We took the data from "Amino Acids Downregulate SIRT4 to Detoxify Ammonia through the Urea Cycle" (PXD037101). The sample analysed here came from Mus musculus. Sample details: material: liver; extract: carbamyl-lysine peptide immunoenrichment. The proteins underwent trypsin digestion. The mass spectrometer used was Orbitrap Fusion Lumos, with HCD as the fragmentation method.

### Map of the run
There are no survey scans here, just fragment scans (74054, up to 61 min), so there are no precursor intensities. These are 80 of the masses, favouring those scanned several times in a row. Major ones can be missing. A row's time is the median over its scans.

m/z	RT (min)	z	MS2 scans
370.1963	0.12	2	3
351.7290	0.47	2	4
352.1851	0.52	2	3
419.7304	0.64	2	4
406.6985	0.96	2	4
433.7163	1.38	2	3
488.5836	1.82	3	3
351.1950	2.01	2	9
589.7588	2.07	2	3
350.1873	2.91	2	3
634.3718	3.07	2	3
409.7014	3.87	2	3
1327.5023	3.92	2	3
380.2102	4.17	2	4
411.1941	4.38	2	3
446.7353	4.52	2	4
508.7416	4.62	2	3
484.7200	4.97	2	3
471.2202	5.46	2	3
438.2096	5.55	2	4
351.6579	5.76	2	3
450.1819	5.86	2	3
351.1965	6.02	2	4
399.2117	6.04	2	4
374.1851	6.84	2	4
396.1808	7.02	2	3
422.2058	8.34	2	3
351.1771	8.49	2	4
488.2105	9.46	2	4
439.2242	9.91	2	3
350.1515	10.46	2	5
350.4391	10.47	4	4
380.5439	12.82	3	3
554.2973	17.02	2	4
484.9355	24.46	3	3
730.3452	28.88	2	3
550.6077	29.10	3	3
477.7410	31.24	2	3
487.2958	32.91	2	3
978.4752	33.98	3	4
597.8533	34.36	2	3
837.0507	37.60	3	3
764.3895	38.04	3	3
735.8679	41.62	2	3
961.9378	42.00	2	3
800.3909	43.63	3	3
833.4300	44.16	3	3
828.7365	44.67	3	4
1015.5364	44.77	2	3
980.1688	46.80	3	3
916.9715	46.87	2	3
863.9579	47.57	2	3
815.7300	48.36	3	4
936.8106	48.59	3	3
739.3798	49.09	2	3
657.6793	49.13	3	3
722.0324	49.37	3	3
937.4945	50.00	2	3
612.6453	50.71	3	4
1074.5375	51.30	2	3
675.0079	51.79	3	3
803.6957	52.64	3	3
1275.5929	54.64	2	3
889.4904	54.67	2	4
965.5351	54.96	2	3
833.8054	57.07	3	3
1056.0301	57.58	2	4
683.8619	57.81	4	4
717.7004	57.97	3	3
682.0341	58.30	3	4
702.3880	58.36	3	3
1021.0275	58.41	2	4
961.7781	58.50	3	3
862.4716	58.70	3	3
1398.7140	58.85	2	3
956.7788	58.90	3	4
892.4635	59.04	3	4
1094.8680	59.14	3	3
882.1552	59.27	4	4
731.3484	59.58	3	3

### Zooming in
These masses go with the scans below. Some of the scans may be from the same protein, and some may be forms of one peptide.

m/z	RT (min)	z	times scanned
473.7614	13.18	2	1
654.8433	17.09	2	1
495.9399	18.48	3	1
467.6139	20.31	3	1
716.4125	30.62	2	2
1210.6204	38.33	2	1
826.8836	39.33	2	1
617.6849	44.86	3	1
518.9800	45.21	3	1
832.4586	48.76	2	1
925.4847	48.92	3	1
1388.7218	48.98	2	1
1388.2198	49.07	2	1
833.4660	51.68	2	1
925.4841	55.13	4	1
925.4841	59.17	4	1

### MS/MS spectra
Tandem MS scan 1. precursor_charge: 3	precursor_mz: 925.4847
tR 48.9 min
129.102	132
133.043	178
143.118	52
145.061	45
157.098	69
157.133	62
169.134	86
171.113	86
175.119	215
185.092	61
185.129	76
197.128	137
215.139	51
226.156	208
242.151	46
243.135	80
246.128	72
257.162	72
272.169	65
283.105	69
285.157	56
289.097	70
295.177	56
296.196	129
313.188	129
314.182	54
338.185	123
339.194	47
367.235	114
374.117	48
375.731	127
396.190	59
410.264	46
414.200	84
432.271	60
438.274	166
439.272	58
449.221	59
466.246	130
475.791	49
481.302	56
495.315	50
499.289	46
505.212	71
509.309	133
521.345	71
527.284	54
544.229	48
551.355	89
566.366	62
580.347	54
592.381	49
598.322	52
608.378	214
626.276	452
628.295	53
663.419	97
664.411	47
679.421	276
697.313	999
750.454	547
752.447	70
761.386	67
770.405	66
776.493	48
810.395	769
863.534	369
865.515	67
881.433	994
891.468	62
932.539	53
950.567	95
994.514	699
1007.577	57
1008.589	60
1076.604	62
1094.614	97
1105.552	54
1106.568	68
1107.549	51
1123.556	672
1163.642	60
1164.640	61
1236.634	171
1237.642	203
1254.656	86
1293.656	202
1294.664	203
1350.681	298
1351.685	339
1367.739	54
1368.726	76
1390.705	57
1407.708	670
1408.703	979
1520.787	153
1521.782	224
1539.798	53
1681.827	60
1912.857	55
Possible sequences:
1. SPKPVVAAISGSC(cam)LGGGLELAIAC(cam)QYR: almost certain
Annotation:
imm C(cam) 133.043
internal VA-CO 143.118
internal SG 145.061
b3++ 157.098
internal AI-CO 157.133
internal PV-CO 169.134
internal VA 171.113
y1 175.119
b2 185.092
internal AI 185.129
internal PV 197.128
internal LE-CO 215.139
internal PK 226.156
internal VAA 242.151
internal LE 243.135
internal LGGG 285.157
internal C(cam)Q 289.097
b3-H2O 295.177
internal PVV 296.196
b3 313.188
y2 338.185
internal PVVA 367.235
b8++ 375.731
b9++ 432.271
internal PVVAA 438.274
y3-NH3 449.221
y3 466.246
b10++ 475.791
b5 509.309
internal PKPVV 521.345
internal PVVAAI 551.355
internal PKPVVA 592.381
b6 608.378
y4 626.276
b7 679.421
y5 697.313
b8 750.454
b17-NH3++ 761.386
y6 810.395
b9 863.534
y7 881.433
b10 950.567
y8 994.514
b11 1007.577
b11 iso1 1008.589
b12-H2O 1076.604
b12 1094.614
y9-H2O 1105.552
y9 1123.556
y10 1236.634
b13-NH3 1237.642
b13 1254.656
y11 1293.656
y11 iso1 1294.664
y12 1350.681
y12 iso1 1351.685
b14 1367.739
y13-NH3 1390.705
y13 1407.708
y13 iso1 1408.703
y14 1520.787
b17-NH3 1521.782

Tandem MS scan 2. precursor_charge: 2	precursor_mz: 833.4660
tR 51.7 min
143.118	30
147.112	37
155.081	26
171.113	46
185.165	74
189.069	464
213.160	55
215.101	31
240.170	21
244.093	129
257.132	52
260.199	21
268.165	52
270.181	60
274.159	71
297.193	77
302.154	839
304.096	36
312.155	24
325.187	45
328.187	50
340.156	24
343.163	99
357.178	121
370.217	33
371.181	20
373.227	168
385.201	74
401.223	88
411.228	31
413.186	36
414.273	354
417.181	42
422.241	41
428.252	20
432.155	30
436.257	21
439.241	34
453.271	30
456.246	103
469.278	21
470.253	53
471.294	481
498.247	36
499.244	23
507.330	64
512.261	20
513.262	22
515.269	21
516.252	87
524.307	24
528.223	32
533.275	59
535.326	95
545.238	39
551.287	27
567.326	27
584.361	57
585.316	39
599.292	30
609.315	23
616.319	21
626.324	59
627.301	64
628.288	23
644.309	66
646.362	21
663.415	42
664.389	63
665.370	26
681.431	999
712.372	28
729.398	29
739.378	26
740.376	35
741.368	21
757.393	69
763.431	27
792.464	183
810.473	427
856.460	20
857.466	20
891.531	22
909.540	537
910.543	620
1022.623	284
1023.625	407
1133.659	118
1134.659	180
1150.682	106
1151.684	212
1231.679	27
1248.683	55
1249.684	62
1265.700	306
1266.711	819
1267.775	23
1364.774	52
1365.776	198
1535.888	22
Possible sequences:
1. MGLVDQLVEPLGPGIK: almost certain
Annotation:
internal GL-CO 143.118
y1 147.112
internal GP 155.081
internal GL 171.113
internal LV-CO 185.165
b2 189.069
internal LV 213.160
internal VD 215.101
internal DQ 244.093
y2 260.199
internal PLG 268.165
internal GLV 270.181
a3 274.159
b3 302.154
internal LGPG 325.187
internal LVD 328.187
internal VDQ 343.163
internal DQL 357.178
a4 373.227
b4 401.223
y4 414.273
internal PLGPG 422.241
internal LVDQ 456.246
y5 471.294
b5 516.252
internal PLGPGI 535.326
y11-NH3++ 567.326
b6 644.309
y7 681.431
a7 729.398
b7-H2O 739.378
b7-NH3 740.376
b7 757.393
y8-H2O 792.464
y8 810.473
b8 856.460
b8 iso1 857.466
y9-H2O 891.531
y9 909.540
y9 iso1 910.543
y10 1022.623
y11-NH3 1133.659
y11 1150.682
y12-NH3 1248.683
y12-NH3 iso1 1249.684
y12 1265.700
y13 1364.774

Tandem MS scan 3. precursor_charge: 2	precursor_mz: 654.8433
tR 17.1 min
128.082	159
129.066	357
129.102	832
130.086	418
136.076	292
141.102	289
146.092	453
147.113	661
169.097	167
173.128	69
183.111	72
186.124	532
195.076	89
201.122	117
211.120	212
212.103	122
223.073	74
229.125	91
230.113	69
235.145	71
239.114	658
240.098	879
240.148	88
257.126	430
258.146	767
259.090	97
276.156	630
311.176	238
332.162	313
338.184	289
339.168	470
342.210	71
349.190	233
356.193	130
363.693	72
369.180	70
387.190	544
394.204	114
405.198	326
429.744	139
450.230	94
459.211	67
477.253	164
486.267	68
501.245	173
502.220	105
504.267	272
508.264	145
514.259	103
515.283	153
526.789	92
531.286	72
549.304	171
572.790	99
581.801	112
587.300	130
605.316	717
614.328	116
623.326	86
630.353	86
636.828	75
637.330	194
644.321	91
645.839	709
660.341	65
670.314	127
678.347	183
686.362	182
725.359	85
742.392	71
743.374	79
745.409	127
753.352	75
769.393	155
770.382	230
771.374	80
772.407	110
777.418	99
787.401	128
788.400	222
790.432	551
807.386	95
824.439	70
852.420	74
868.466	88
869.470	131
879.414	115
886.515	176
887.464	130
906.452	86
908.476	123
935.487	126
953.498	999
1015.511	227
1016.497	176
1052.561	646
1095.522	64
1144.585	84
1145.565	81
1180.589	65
Possible sequences:
1. QQVYK(cam)TVEEK: highly likely
Annotation:
y1-H2O 129.102
y1-NH3 130.086
imm Y 136.076
y1 147.113
internal TV-CO 173.128
internal TV 201.122
b2-H2O 239.114
b2-NH3 240.098
b2 257.126
y2-H2O 258.146
y2 276.156
b3-H2O 338.184
b3-NH3 339.168
internal YK(cam) 349.190
b3 356.193
y3-H2O 387.190
b6-H2O++ 394.204
y3 405.198
internal TVEE 459.211
y7++ 477.253
b4-H2O 501.245
y4 504.267
b8-H2O++ 508.264
internal K(cam)TVE 515.283
y8++ 526.789
internal VYK(cam)T 549.304
b9-H2O++ 572.790
b9++ 581.801
y5-H2O 587.300
y5 605.316
precursor-H2O++ 645.839
b5-H2O 686.362
b6-H2O 787.401
b6-NH3 788.400
y6 790.432
b7-NH3 887.464
y7-H2O 935.487
y7 953.498
b8-H2O 1015.511
b8-NH3 1016.497
y8 1052.561
b9-H2O 1144.585
b9-NH3 1145.565

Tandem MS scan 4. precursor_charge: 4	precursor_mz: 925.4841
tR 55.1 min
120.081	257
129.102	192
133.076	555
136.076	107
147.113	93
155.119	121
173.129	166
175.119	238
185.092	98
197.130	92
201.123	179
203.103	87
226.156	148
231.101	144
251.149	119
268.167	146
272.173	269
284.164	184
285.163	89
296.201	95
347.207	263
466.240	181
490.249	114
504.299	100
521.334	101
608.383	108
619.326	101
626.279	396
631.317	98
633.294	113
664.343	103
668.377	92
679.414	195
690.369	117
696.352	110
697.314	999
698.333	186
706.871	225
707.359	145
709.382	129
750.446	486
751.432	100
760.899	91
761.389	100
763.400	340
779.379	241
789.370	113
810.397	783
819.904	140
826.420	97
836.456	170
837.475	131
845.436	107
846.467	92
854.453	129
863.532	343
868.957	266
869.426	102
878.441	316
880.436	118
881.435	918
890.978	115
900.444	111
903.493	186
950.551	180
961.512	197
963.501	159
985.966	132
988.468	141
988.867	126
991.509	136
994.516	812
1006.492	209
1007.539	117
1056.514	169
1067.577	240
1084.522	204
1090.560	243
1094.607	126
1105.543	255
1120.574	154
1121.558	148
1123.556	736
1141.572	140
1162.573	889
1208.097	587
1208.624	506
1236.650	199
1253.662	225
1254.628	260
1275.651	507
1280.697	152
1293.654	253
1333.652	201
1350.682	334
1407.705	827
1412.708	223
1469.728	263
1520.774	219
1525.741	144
Possible sequences:
1. MFEKLEKSPKP(ox)VVAAISGSC(cam)LGGGLELAIAC(cam)QYR selected as M+3: about even
2. M(ox)FEKLEKSPKPVVAAISGSC(cam)LGGGLELAIAC(cam)QYR selected as M+3: less likely
3. MFEKLEKSP(ox)KPVVAAISGSC(cam)LGGGLELAIAC(cam)QYR selected as M+3: less likely
Annotation, assuming the first:
imm F 120.081
imm Y 136.076
y1 175.119
y3 466.240
y4 626.279
b5-H2O 631.317
y5 697.314
b12-H2O++ 706.871
y14++ 760.899
y6 810.397
b15++ 836.456
y7 881.435
y8 994.516
b9 1090.560
y9-H2O 1105.543
y9 1123.556
y10 1236.650
y11-H2O 1275.651
y11 1293.654
y12-NH3 1333.652
y12 1350.682
y13 1407.705
y14 1520.774

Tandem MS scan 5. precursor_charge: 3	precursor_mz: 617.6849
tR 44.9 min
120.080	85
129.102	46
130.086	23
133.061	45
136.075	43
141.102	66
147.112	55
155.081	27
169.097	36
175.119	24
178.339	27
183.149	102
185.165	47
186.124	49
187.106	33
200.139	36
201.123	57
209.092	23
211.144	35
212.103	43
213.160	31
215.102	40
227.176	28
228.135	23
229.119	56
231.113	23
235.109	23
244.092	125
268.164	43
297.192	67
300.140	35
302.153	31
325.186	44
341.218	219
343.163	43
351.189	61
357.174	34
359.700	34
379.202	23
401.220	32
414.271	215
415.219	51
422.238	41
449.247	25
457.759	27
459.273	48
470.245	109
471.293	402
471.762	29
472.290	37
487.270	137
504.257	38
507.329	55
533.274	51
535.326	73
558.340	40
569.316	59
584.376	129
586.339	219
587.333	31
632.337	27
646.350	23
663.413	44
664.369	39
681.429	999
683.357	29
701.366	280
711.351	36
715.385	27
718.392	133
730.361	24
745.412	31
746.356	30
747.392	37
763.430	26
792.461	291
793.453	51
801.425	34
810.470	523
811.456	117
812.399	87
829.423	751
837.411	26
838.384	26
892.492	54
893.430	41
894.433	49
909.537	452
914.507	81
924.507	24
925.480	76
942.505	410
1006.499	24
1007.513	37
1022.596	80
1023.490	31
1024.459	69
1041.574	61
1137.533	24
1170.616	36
Compared with scan 2, the neutral mass is about 185.12 Da heavier. Shared peaks include scan 2's y1, y4, y5, y7, y8 and y9. Moved by the same mass: scan 2's b3 to 487.270 (b4 here), b4 to 586.339 (b5 here), b5 to 701.366 (b6 here), b6 to 829.423 (b7 here), b7 to 942.505 (b8 here).
Possible sequences:
1. K(cam)MGLVDQLVEPLGPGIK: highly likely
2. (cam)-KMGLVDQLVEPLGPGIK: less likely
Annotation, assuming the first:
y1-H2O 129.102
y1-NH3 130.086
y1 147.112
internal GP 155.081
internal PL-CO 183.149
internal LV-CO 185.165
internal VD-CO 187.106
internal VE-CO 201.123
internal PL 211.144
internal GPG 212.103
internal LV 213.160
internal VD 215.102
internal VE 229.119
internal DQ 244.092
internal PLG 268.164
b2-NH3 300.140
internal MGL 302.153
internal LGPG 325.186
y7++ 341.218
internal VDQ 343.163
b6++ 351.189
internal DQL 357.174
internal MGLV 401.220
y4 414.271
b7++ 415.219
internal PLGPG 422.238
a4 459.273
b4-NH3 470.245
y5 471.293
b8++ 471.762
b4 487.270
internal PLGPGI 535.326
a5 558.340
b5-NH3 569.316
y6 584.376
b5 586.339
y7 681.429
b6-H2O 683.357
b6 701.366
y8-H2O 792.461
y8-NH3 793.453
a7 801.425
y8 810.470
b7-NH3 812.399
b7 829.423
y9 909.537
a8 914.507
b8-H2O 924.507
b8-NH3 925.480
b8 942.505
b9 1041.574
b10 1170.616

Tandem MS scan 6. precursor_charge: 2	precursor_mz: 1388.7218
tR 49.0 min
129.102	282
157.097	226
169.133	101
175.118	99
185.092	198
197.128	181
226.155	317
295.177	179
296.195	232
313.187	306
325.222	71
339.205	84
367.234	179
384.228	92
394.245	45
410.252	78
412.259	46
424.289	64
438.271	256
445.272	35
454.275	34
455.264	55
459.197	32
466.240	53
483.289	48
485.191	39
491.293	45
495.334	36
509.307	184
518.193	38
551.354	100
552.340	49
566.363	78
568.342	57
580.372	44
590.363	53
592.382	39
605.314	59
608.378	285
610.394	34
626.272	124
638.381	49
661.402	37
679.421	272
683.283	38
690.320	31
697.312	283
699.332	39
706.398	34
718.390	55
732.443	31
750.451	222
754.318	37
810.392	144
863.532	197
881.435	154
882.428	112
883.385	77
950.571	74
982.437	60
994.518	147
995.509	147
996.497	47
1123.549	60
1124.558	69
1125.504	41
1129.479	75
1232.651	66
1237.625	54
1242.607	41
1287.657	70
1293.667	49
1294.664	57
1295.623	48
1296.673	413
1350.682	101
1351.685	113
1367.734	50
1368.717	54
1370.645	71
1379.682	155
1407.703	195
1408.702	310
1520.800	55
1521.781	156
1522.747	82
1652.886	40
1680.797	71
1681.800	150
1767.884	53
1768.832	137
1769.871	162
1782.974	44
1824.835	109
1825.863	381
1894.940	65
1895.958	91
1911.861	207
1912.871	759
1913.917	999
Possible sequences:
1. SPKPVVAAISGSC(cam)LGGGLELAIAC(cam)QYR selected as M+2: almost certain
Annotation:
a2 157.097
y1 175.118
b2 185.092
b3-H2O 295.177
internal PVV 296.195
b3 313.187
internal KPV 325.222
internal PVVA 367.234
internal KPVV 424.289
internal PVVAA 438.271
y3 466.240
b5-H2O 491.293
b5 509.307
internal PVVAAI 551.354
b6-H2O 590.363
internal PKPVVA 592.382
b6 608.378
y4 626.272
b7-H2O 661.402
b7 679.421
y5 697.312
b8-H2O 732.443
b8 750.451
y6 810.392
b9 863.532
y7 881.435
b10 950.571
y8 994.518
y9 1123.549
y22-H2O++ 1124.558
b13-NH3 1237.625
y11 1293.667
y11 iso1 1294.664
y12 1350.682
y12 iso1 1351.685
b14 1367.734
y13 1407.703
y13 iso1 1408.702
y14 1520.800
b17-NH3 1521.781
y15 1680.797
y15 iso1 1681.800

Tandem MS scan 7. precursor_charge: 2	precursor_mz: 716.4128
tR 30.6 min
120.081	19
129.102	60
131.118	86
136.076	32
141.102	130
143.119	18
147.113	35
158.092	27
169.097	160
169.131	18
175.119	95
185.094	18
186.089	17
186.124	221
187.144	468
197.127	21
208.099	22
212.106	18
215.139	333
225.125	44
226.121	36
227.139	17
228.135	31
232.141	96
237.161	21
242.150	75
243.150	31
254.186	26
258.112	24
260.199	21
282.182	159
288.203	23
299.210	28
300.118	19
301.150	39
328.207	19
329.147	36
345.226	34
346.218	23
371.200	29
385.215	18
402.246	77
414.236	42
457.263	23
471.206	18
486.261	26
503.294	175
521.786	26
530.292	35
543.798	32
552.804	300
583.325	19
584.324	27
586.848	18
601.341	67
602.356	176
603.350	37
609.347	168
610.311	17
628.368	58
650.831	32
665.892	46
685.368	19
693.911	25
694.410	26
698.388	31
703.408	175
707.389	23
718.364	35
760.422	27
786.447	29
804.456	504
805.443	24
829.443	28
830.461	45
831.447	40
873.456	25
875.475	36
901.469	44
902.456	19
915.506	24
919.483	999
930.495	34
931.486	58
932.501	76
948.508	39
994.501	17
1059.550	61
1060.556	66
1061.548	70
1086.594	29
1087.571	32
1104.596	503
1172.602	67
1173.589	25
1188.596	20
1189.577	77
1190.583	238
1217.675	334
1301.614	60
Possible sequences:
1. TLLK(cam)DTTVTGLGR: highly likely
Annotation:
y1-NH3 158.092
y1 175.119
a2 187.144
b2-H2O 197.127
b2 215.139
internal GLG 228.135
y2 232.141
internal LK(cam) 299.210
internal K(cam)D 301.150
y3 345.226
y4-NH3 385.215
y4 402.246
internal LK(cam)D 414.236
y5-NH3 486.261
y5 503.294
y10-H2O++ 543.798
y10++ 552.804
y6 602.356
y11++ 609.347
b5 628.368
y12++ 665.892
y7 703.408
y8-H2O 786.447
y8 804.456
b7 830.461
y9-H2O 901.469
y9-NH3 902.456
y9 919.483
y10-H2O 1086.594
y10-NH3 1087.571
y10 1104.596
y11 1217.675

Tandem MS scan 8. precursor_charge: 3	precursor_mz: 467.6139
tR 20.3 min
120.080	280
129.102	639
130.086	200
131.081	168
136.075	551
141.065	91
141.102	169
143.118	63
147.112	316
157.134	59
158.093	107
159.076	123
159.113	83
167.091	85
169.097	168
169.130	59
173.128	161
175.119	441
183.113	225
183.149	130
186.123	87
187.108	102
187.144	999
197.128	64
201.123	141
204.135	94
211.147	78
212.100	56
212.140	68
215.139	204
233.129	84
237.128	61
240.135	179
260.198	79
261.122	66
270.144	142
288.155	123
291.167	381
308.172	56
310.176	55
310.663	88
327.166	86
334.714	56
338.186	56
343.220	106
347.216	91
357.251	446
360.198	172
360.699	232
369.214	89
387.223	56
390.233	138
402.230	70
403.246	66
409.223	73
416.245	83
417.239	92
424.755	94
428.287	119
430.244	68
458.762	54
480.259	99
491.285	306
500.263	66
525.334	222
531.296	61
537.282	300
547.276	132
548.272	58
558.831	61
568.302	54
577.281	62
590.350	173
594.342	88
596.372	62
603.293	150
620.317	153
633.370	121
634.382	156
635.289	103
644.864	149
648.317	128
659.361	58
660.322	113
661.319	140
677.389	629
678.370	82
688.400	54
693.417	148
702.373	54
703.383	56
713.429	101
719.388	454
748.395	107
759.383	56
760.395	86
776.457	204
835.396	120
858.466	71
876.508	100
Possible sequences:
1. K(cam)QTKGLYPAPLK: about even
2. KQTK(cam)GLYPAPLK: less likely
Annotation, assuming the first:
y1-H2O 129.102
y1-NH3 130.086
imm Y 136.075
y1 147.112
y2 260.198
y3 357.251
y4 428.287
b7-NH3++ 430.244
y5 525.334
y6 688.400
b6 713.429
b7 876.508

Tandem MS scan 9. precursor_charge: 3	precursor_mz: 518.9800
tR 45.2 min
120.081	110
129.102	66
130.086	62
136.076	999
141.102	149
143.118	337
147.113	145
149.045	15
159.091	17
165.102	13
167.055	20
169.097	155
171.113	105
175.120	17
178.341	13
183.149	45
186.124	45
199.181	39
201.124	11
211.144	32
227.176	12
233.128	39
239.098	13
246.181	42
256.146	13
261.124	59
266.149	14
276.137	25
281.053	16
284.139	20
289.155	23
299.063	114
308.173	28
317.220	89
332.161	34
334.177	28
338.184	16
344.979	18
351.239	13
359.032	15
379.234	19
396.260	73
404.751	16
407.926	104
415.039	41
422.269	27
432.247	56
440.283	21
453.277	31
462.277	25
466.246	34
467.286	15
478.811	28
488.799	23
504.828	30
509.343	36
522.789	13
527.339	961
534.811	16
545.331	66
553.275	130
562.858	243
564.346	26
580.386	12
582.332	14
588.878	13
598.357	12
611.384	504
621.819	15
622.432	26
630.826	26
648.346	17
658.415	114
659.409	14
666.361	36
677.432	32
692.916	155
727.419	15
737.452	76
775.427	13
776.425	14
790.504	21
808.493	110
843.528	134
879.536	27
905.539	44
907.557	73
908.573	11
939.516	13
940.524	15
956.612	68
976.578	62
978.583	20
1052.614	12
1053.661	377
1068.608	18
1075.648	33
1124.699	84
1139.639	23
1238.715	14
Possible sequences:
1. GLYPAPLK(cam)IIDAVK: highly likely
Annotation:
y1-H2O 129.102
y1-NH3 130.086
imm Y 136.076
internal PA-CO 141.102
a2 143.118
y1 147.113
internal PA 169.097
b2 171.113
internal PL-CO 183.149
internal II-CO 199.181
internal PL 211.144
internal II 227.176
internal YP-CO 233.128
y2 246.181
internal YP 261.124
internal PAP 266.149
y3 317.220
internal YPA 332.161
b3 334.177
internal PAPL 379.234
internal PLK(cam) 396.260
y11+++ 407.926
y7++ 422.269
y4 432.247
y12+++ 462.277
y8++ 478.811
internal PLK(cam)I 509.343
y9++ 527.339
y5 545.331
y10++ 562.858
y11++ 611.384
internal PLK(cam)II 622.432
y6 658.415
internal PAPLK(cam)I 677.432
y12++ 692.916
internal PLK(cam)IID 737.452
y7 843.528
y8 956.612
y9 1053.661
y10 1124.699
b11 1238.715

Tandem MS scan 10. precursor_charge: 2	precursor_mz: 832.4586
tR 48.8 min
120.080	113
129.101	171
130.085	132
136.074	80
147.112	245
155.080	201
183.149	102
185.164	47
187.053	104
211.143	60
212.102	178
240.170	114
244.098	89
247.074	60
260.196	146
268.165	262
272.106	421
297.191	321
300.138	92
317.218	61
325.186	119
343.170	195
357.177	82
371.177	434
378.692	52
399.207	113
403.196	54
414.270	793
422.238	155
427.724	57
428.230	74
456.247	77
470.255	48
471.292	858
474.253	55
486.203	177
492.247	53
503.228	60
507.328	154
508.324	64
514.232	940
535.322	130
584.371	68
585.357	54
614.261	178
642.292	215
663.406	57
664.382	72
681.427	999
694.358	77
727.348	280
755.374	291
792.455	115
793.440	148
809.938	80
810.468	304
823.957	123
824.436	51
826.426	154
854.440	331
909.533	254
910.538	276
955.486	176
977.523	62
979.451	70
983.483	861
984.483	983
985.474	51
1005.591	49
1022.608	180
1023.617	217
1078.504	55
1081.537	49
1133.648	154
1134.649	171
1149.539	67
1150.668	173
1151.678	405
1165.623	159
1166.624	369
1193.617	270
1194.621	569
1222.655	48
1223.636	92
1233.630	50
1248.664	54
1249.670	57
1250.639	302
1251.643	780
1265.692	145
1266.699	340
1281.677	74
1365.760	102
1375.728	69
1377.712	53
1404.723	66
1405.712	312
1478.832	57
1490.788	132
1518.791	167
Possible sequences: unidentified

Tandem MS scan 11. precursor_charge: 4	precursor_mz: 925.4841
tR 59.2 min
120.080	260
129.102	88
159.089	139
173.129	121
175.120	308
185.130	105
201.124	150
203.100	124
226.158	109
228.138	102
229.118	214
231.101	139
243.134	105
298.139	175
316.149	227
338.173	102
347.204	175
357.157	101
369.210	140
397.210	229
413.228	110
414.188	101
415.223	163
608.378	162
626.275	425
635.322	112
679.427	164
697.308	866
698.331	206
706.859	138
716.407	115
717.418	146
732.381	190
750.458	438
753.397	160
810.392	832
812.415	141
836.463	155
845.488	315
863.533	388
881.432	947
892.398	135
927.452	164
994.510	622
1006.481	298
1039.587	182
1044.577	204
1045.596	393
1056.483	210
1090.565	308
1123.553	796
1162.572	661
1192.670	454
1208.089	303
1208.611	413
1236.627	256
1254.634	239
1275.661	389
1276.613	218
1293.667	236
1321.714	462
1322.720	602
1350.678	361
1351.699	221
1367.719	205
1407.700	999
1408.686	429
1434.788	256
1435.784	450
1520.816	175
Possible sequences:
1. M(ox)FEKLEKSPKPVVAAISGSC(cam)LGGGLELAIAC(cam)QYR selected as M+3: about even
2. MFEKLEKSPKP(ox)VVAAISGSC(cam)LGGGLELAIAC(cam)QYR selected as M+3: less likely
3. MFEKLEKSP(ox)KPVVAAISGSC(cam)LGGGLELAIAC(cam)QYR selected as M+3: less likely
Annotation, assuming the first:
imm F 120.080
internal IS-CO 173.129
y1 175.120
internal AI 185.130
internal IS 201.124
internal LE 243.134
y4 626.275
y5 697.308
y6 810.392
b15++ 836.463
y7 881.432
y8 994.510
y9 1123.553
y10 1236.627
y11-H2O 1275.661
y11-NH3 1276.613
y11 1293.667
y12 1350.678
b26++ 1351.699
y13 1407.700
y14 1520.816

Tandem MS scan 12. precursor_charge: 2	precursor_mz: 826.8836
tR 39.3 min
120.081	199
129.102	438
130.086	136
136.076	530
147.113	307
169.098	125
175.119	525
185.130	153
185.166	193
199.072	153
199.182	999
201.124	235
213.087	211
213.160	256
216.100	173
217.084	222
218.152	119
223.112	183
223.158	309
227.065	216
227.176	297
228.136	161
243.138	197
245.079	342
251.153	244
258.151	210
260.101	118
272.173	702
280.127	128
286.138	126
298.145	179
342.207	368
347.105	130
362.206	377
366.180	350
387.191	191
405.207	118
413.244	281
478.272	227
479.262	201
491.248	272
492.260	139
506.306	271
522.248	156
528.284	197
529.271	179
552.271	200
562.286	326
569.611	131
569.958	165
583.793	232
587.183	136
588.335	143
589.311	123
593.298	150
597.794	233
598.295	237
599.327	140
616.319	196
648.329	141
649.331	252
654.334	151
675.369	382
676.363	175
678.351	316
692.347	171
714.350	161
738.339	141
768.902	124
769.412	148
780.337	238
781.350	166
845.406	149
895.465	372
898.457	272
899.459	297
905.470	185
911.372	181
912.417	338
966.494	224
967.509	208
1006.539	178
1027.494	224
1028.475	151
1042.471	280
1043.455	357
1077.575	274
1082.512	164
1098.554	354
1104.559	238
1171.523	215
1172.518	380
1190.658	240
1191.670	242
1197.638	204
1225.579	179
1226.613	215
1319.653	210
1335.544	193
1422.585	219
Possible sequences:
1. GLEQGSDAGYLAESQK: highly likely
Annotation:
y1-H2O 129.102
y1-NH3 130.086
imm Y 136.076
y1 147.113
y3 362.206
y4 491.248
y5 562.286
y6 675.369
y9 966.494
y12 1225.579

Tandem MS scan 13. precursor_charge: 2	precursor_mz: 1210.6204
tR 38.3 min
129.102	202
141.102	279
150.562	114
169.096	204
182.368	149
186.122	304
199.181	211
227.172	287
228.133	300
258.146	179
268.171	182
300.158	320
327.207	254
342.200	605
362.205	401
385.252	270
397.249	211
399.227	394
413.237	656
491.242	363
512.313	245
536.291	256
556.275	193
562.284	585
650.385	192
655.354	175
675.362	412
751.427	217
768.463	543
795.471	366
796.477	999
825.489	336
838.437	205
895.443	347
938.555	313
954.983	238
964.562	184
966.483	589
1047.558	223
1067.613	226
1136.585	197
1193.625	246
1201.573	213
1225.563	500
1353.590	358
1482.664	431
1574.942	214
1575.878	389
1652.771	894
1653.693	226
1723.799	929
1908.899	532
Compared with scan 12, this peptide measures about 767.47 Da heavier. Shared peaks include that scan's y3, y4, y5, y6, y9 and y12.
Possible sequences:
1. IIDAVK(cam)AGLEQGSDAGYLAESQK: highly likely
Annotation:
y1-H2O 129.102
a2 199.181
b2 227.172
y2-NH3 258.146
b3 342.200
y3 362.205
b4 413.237
y4 491.242
b5 512.313
y5 562.284
y6 675.362
b7-NH3 751.427
b7 768.463
b8 825.489
y7 838.437
y8 895.443
b9 938.555
y18++ 954.983
y9 966.483
b10 1067.613
y12 1225.563
y14 1482.664
y16 1652.771
y17 1723.799
y18 1908.899

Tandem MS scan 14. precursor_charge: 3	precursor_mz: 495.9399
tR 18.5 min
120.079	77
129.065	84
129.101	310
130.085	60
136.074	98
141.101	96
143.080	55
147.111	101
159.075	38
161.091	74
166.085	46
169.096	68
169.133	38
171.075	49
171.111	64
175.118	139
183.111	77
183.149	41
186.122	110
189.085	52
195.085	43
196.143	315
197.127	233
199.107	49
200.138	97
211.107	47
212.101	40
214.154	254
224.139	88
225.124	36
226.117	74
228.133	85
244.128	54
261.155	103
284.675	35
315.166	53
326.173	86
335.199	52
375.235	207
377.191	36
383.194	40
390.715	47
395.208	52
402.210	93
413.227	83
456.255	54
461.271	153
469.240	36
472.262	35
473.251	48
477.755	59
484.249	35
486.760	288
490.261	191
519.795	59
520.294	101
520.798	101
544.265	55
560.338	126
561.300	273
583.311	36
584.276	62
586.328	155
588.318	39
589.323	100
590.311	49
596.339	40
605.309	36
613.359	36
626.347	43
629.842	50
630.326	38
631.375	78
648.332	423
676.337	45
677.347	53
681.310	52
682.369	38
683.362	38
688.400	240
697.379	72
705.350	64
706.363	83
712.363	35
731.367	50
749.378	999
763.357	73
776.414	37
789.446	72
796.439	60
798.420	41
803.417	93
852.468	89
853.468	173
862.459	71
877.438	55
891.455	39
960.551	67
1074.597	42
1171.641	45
Possible sequences:
1. INSPNSK(cam)VNTLNK: more likely than not
Annotation:
y1-H2O 129.101
y1-NH3 130.085
y1 147.111
a2 200.138
b2-NH3 211.107
b2 228.133
y2-NH3 244.128
y2 261.155
b3 315.166
y8-NH3++ 472.262
precursor-NH3+++ 490.261
y10++ 586.328
y5 589.323
y11++ 629.842
y6 688.400
b7 798.420
y8 960.551
y9 1074.597
y10 1171.641

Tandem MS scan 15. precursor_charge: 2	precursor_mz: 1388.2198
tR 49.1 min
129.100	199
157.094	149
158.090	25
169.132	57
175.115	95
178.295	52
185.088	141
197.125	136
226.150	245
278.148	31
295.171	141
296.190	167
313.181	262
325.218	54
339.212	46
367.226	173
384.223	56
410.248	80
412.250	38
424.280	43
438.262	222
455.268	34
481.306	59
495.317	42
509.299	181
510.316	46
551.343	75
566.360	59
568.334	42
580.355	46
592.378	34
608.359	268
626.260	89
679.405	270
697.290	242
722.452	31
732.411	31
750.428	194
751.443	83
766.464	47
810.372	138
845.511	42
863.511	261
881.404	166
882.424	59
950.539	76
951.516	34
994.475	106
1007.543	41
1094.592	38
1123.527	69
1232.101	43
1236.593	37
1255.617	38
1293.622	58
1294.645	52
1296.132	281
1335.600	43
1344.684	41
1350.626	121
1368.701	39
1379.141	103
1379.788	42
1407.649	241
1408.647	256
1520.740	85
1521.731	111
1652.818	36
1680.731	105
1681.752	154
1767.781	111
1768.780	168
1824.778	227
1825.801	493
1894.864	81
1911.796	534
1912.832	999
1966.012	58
Possible sequences:
1. SPKPVVAAISGSC(cam)LGGGLELAIAC(cam)QYR selected as M+1: about even
Annotation:
a2 157.094
y1-NH3 158.090
y1 175.115
b2 185.088
b3-H2O 295.171
b3 313.181
a5 481.306
b5 509.299
y4 626.260
b7 679.405
y5 697.290
y6 810.372
b9-H2O 845.511
b9 863.511
b12 1094.592
y9 1123.527

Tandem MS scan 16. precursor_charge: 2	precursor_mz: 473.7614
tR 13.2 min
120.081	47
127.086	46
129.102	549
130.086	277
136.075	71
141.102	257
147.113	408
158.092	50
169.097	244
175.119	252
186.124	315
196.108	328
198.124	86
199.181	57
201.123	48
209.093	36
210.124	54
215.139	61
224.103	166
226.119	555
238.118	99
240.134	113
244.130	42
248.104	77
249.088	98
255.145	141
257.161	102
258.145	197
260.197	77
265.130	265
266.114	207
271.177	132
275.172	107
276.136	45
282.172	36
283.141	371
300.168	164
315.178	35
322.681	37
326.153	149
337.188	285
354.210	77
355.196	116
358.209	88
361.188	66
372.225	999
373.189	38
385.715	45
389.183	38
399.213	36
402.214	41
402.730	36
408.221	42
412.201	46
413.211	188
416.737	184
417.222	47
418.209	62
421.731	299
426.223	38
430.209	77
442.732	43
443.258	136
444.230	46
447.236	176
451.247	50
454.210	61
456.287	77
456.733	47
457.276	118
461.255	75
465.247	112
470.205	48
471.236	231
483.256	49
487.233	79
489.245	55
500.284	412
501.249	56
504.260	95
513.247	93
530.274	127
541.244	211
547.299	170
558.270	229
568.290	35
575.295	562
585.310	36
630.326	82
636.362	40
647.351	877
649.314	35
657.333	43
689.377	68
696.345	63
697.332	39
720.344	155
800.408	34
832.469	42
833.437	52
Possible sequences:
1. NK(cam)FGAPQK: highly likely
Annotation:
imm F 120.081
y1-H2O 129.102
y1-NH3 130.086
internal AP-CO 141.102
y1 147.113
internal AP 169.097
internal PQ-CO 198.124
internal PQ 226.119
y2-H2O 257.161
y2-NH3 258.145
y2 275.172
internal FGA 276.136
b2-NH3 283.141
b2 300.168
y3-NH3 355.196
y3 372.225
internal FGAP 373.189
y7-NH3++ 408.221
y7++ 416.737
b3-NH3 430.209
y4 443.258
b3 447.236
internal K(cam)FGA 461.255
precursor-NH3++ 465.247
y5-NH3 483.256
b4-NH3 487.233
y5 500.284
b4 504.260
a5 547.299
b5-NH3 558.270
b5 575.295
y6-NH3 630.326
y6 647.351
b7 800.408
y7 832.469

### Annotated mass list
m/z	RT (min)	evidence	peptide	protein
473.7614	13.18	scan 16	NK(cam)FGAPQK	Hadha
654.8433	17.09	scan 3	QQVYK(cam)TVEEK	Hadha
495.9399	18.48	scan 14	INSPNSK(cam)VNTLNK (uncertain)	Hadha, if the peptide is right
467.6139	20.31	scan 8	K(cam)QTKGLYPAPLK (only a guess)	Hadha, if the peptide is right
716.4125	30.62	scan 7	TLLK(cam)DTTVTGLGR	Hadha
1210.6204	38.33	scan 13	IIDAVK(cam)AGLEQGSDAGYLAESQK	Hadha
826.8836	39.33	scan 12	GLEQGSDAGYLAESQK	Hadha
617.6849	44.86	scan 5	K(cam)MGLVDQLVEPLGPGIK (site uncertain)	Hadha
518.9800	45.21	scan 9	GLYPAPLK(cam)IIDAVK	Hadha
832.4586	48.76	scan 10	unknown	-
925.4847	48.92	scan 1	SPKPVVAAISGSC(cam)LGGGLELAIAC(cam)QYR	Hadha
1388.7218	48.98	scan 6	SPKPVVAAISGSC(cam)LGGGLELAIAC(cam)QYR selected as M+2	Hadha
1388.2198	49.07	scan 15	SPKPVVAAISGSC(cam)LGGGLELAIAC(cam)QYR selected as M+1 (uncertain)	Hadha, if the peptide is right
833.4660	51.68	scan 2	MGLVDQLVEPLGPGIK	Hadha
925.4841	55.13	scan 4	MFEKLEKSPKP(ox)VVAAISGSC(cam)LGGGLELAIAC(cam)QYR selected as M+3 (site uncertain)	Hadha
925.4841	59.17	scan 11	M(ox)FEKLEKSPKPVVAAISGSC(cam)LGGGLELAIAC(cam)QYR selected as M+3 (site uncertain)	Hadha

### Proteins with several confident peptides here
- Scans 1, 2, 3, 4, 5, 6, 7, 9, 11, 12, 13 and 16: 10 peptides of Trifunctional enzyme subunit alpha, mitochondrial (Hadha, Q8BMS1). These scans cover residues 126-159, 214-230, 280-289, 296-326, 352-359 and 387-399 of its 763 residues. Scans 8, 14 and 15 may belong here too.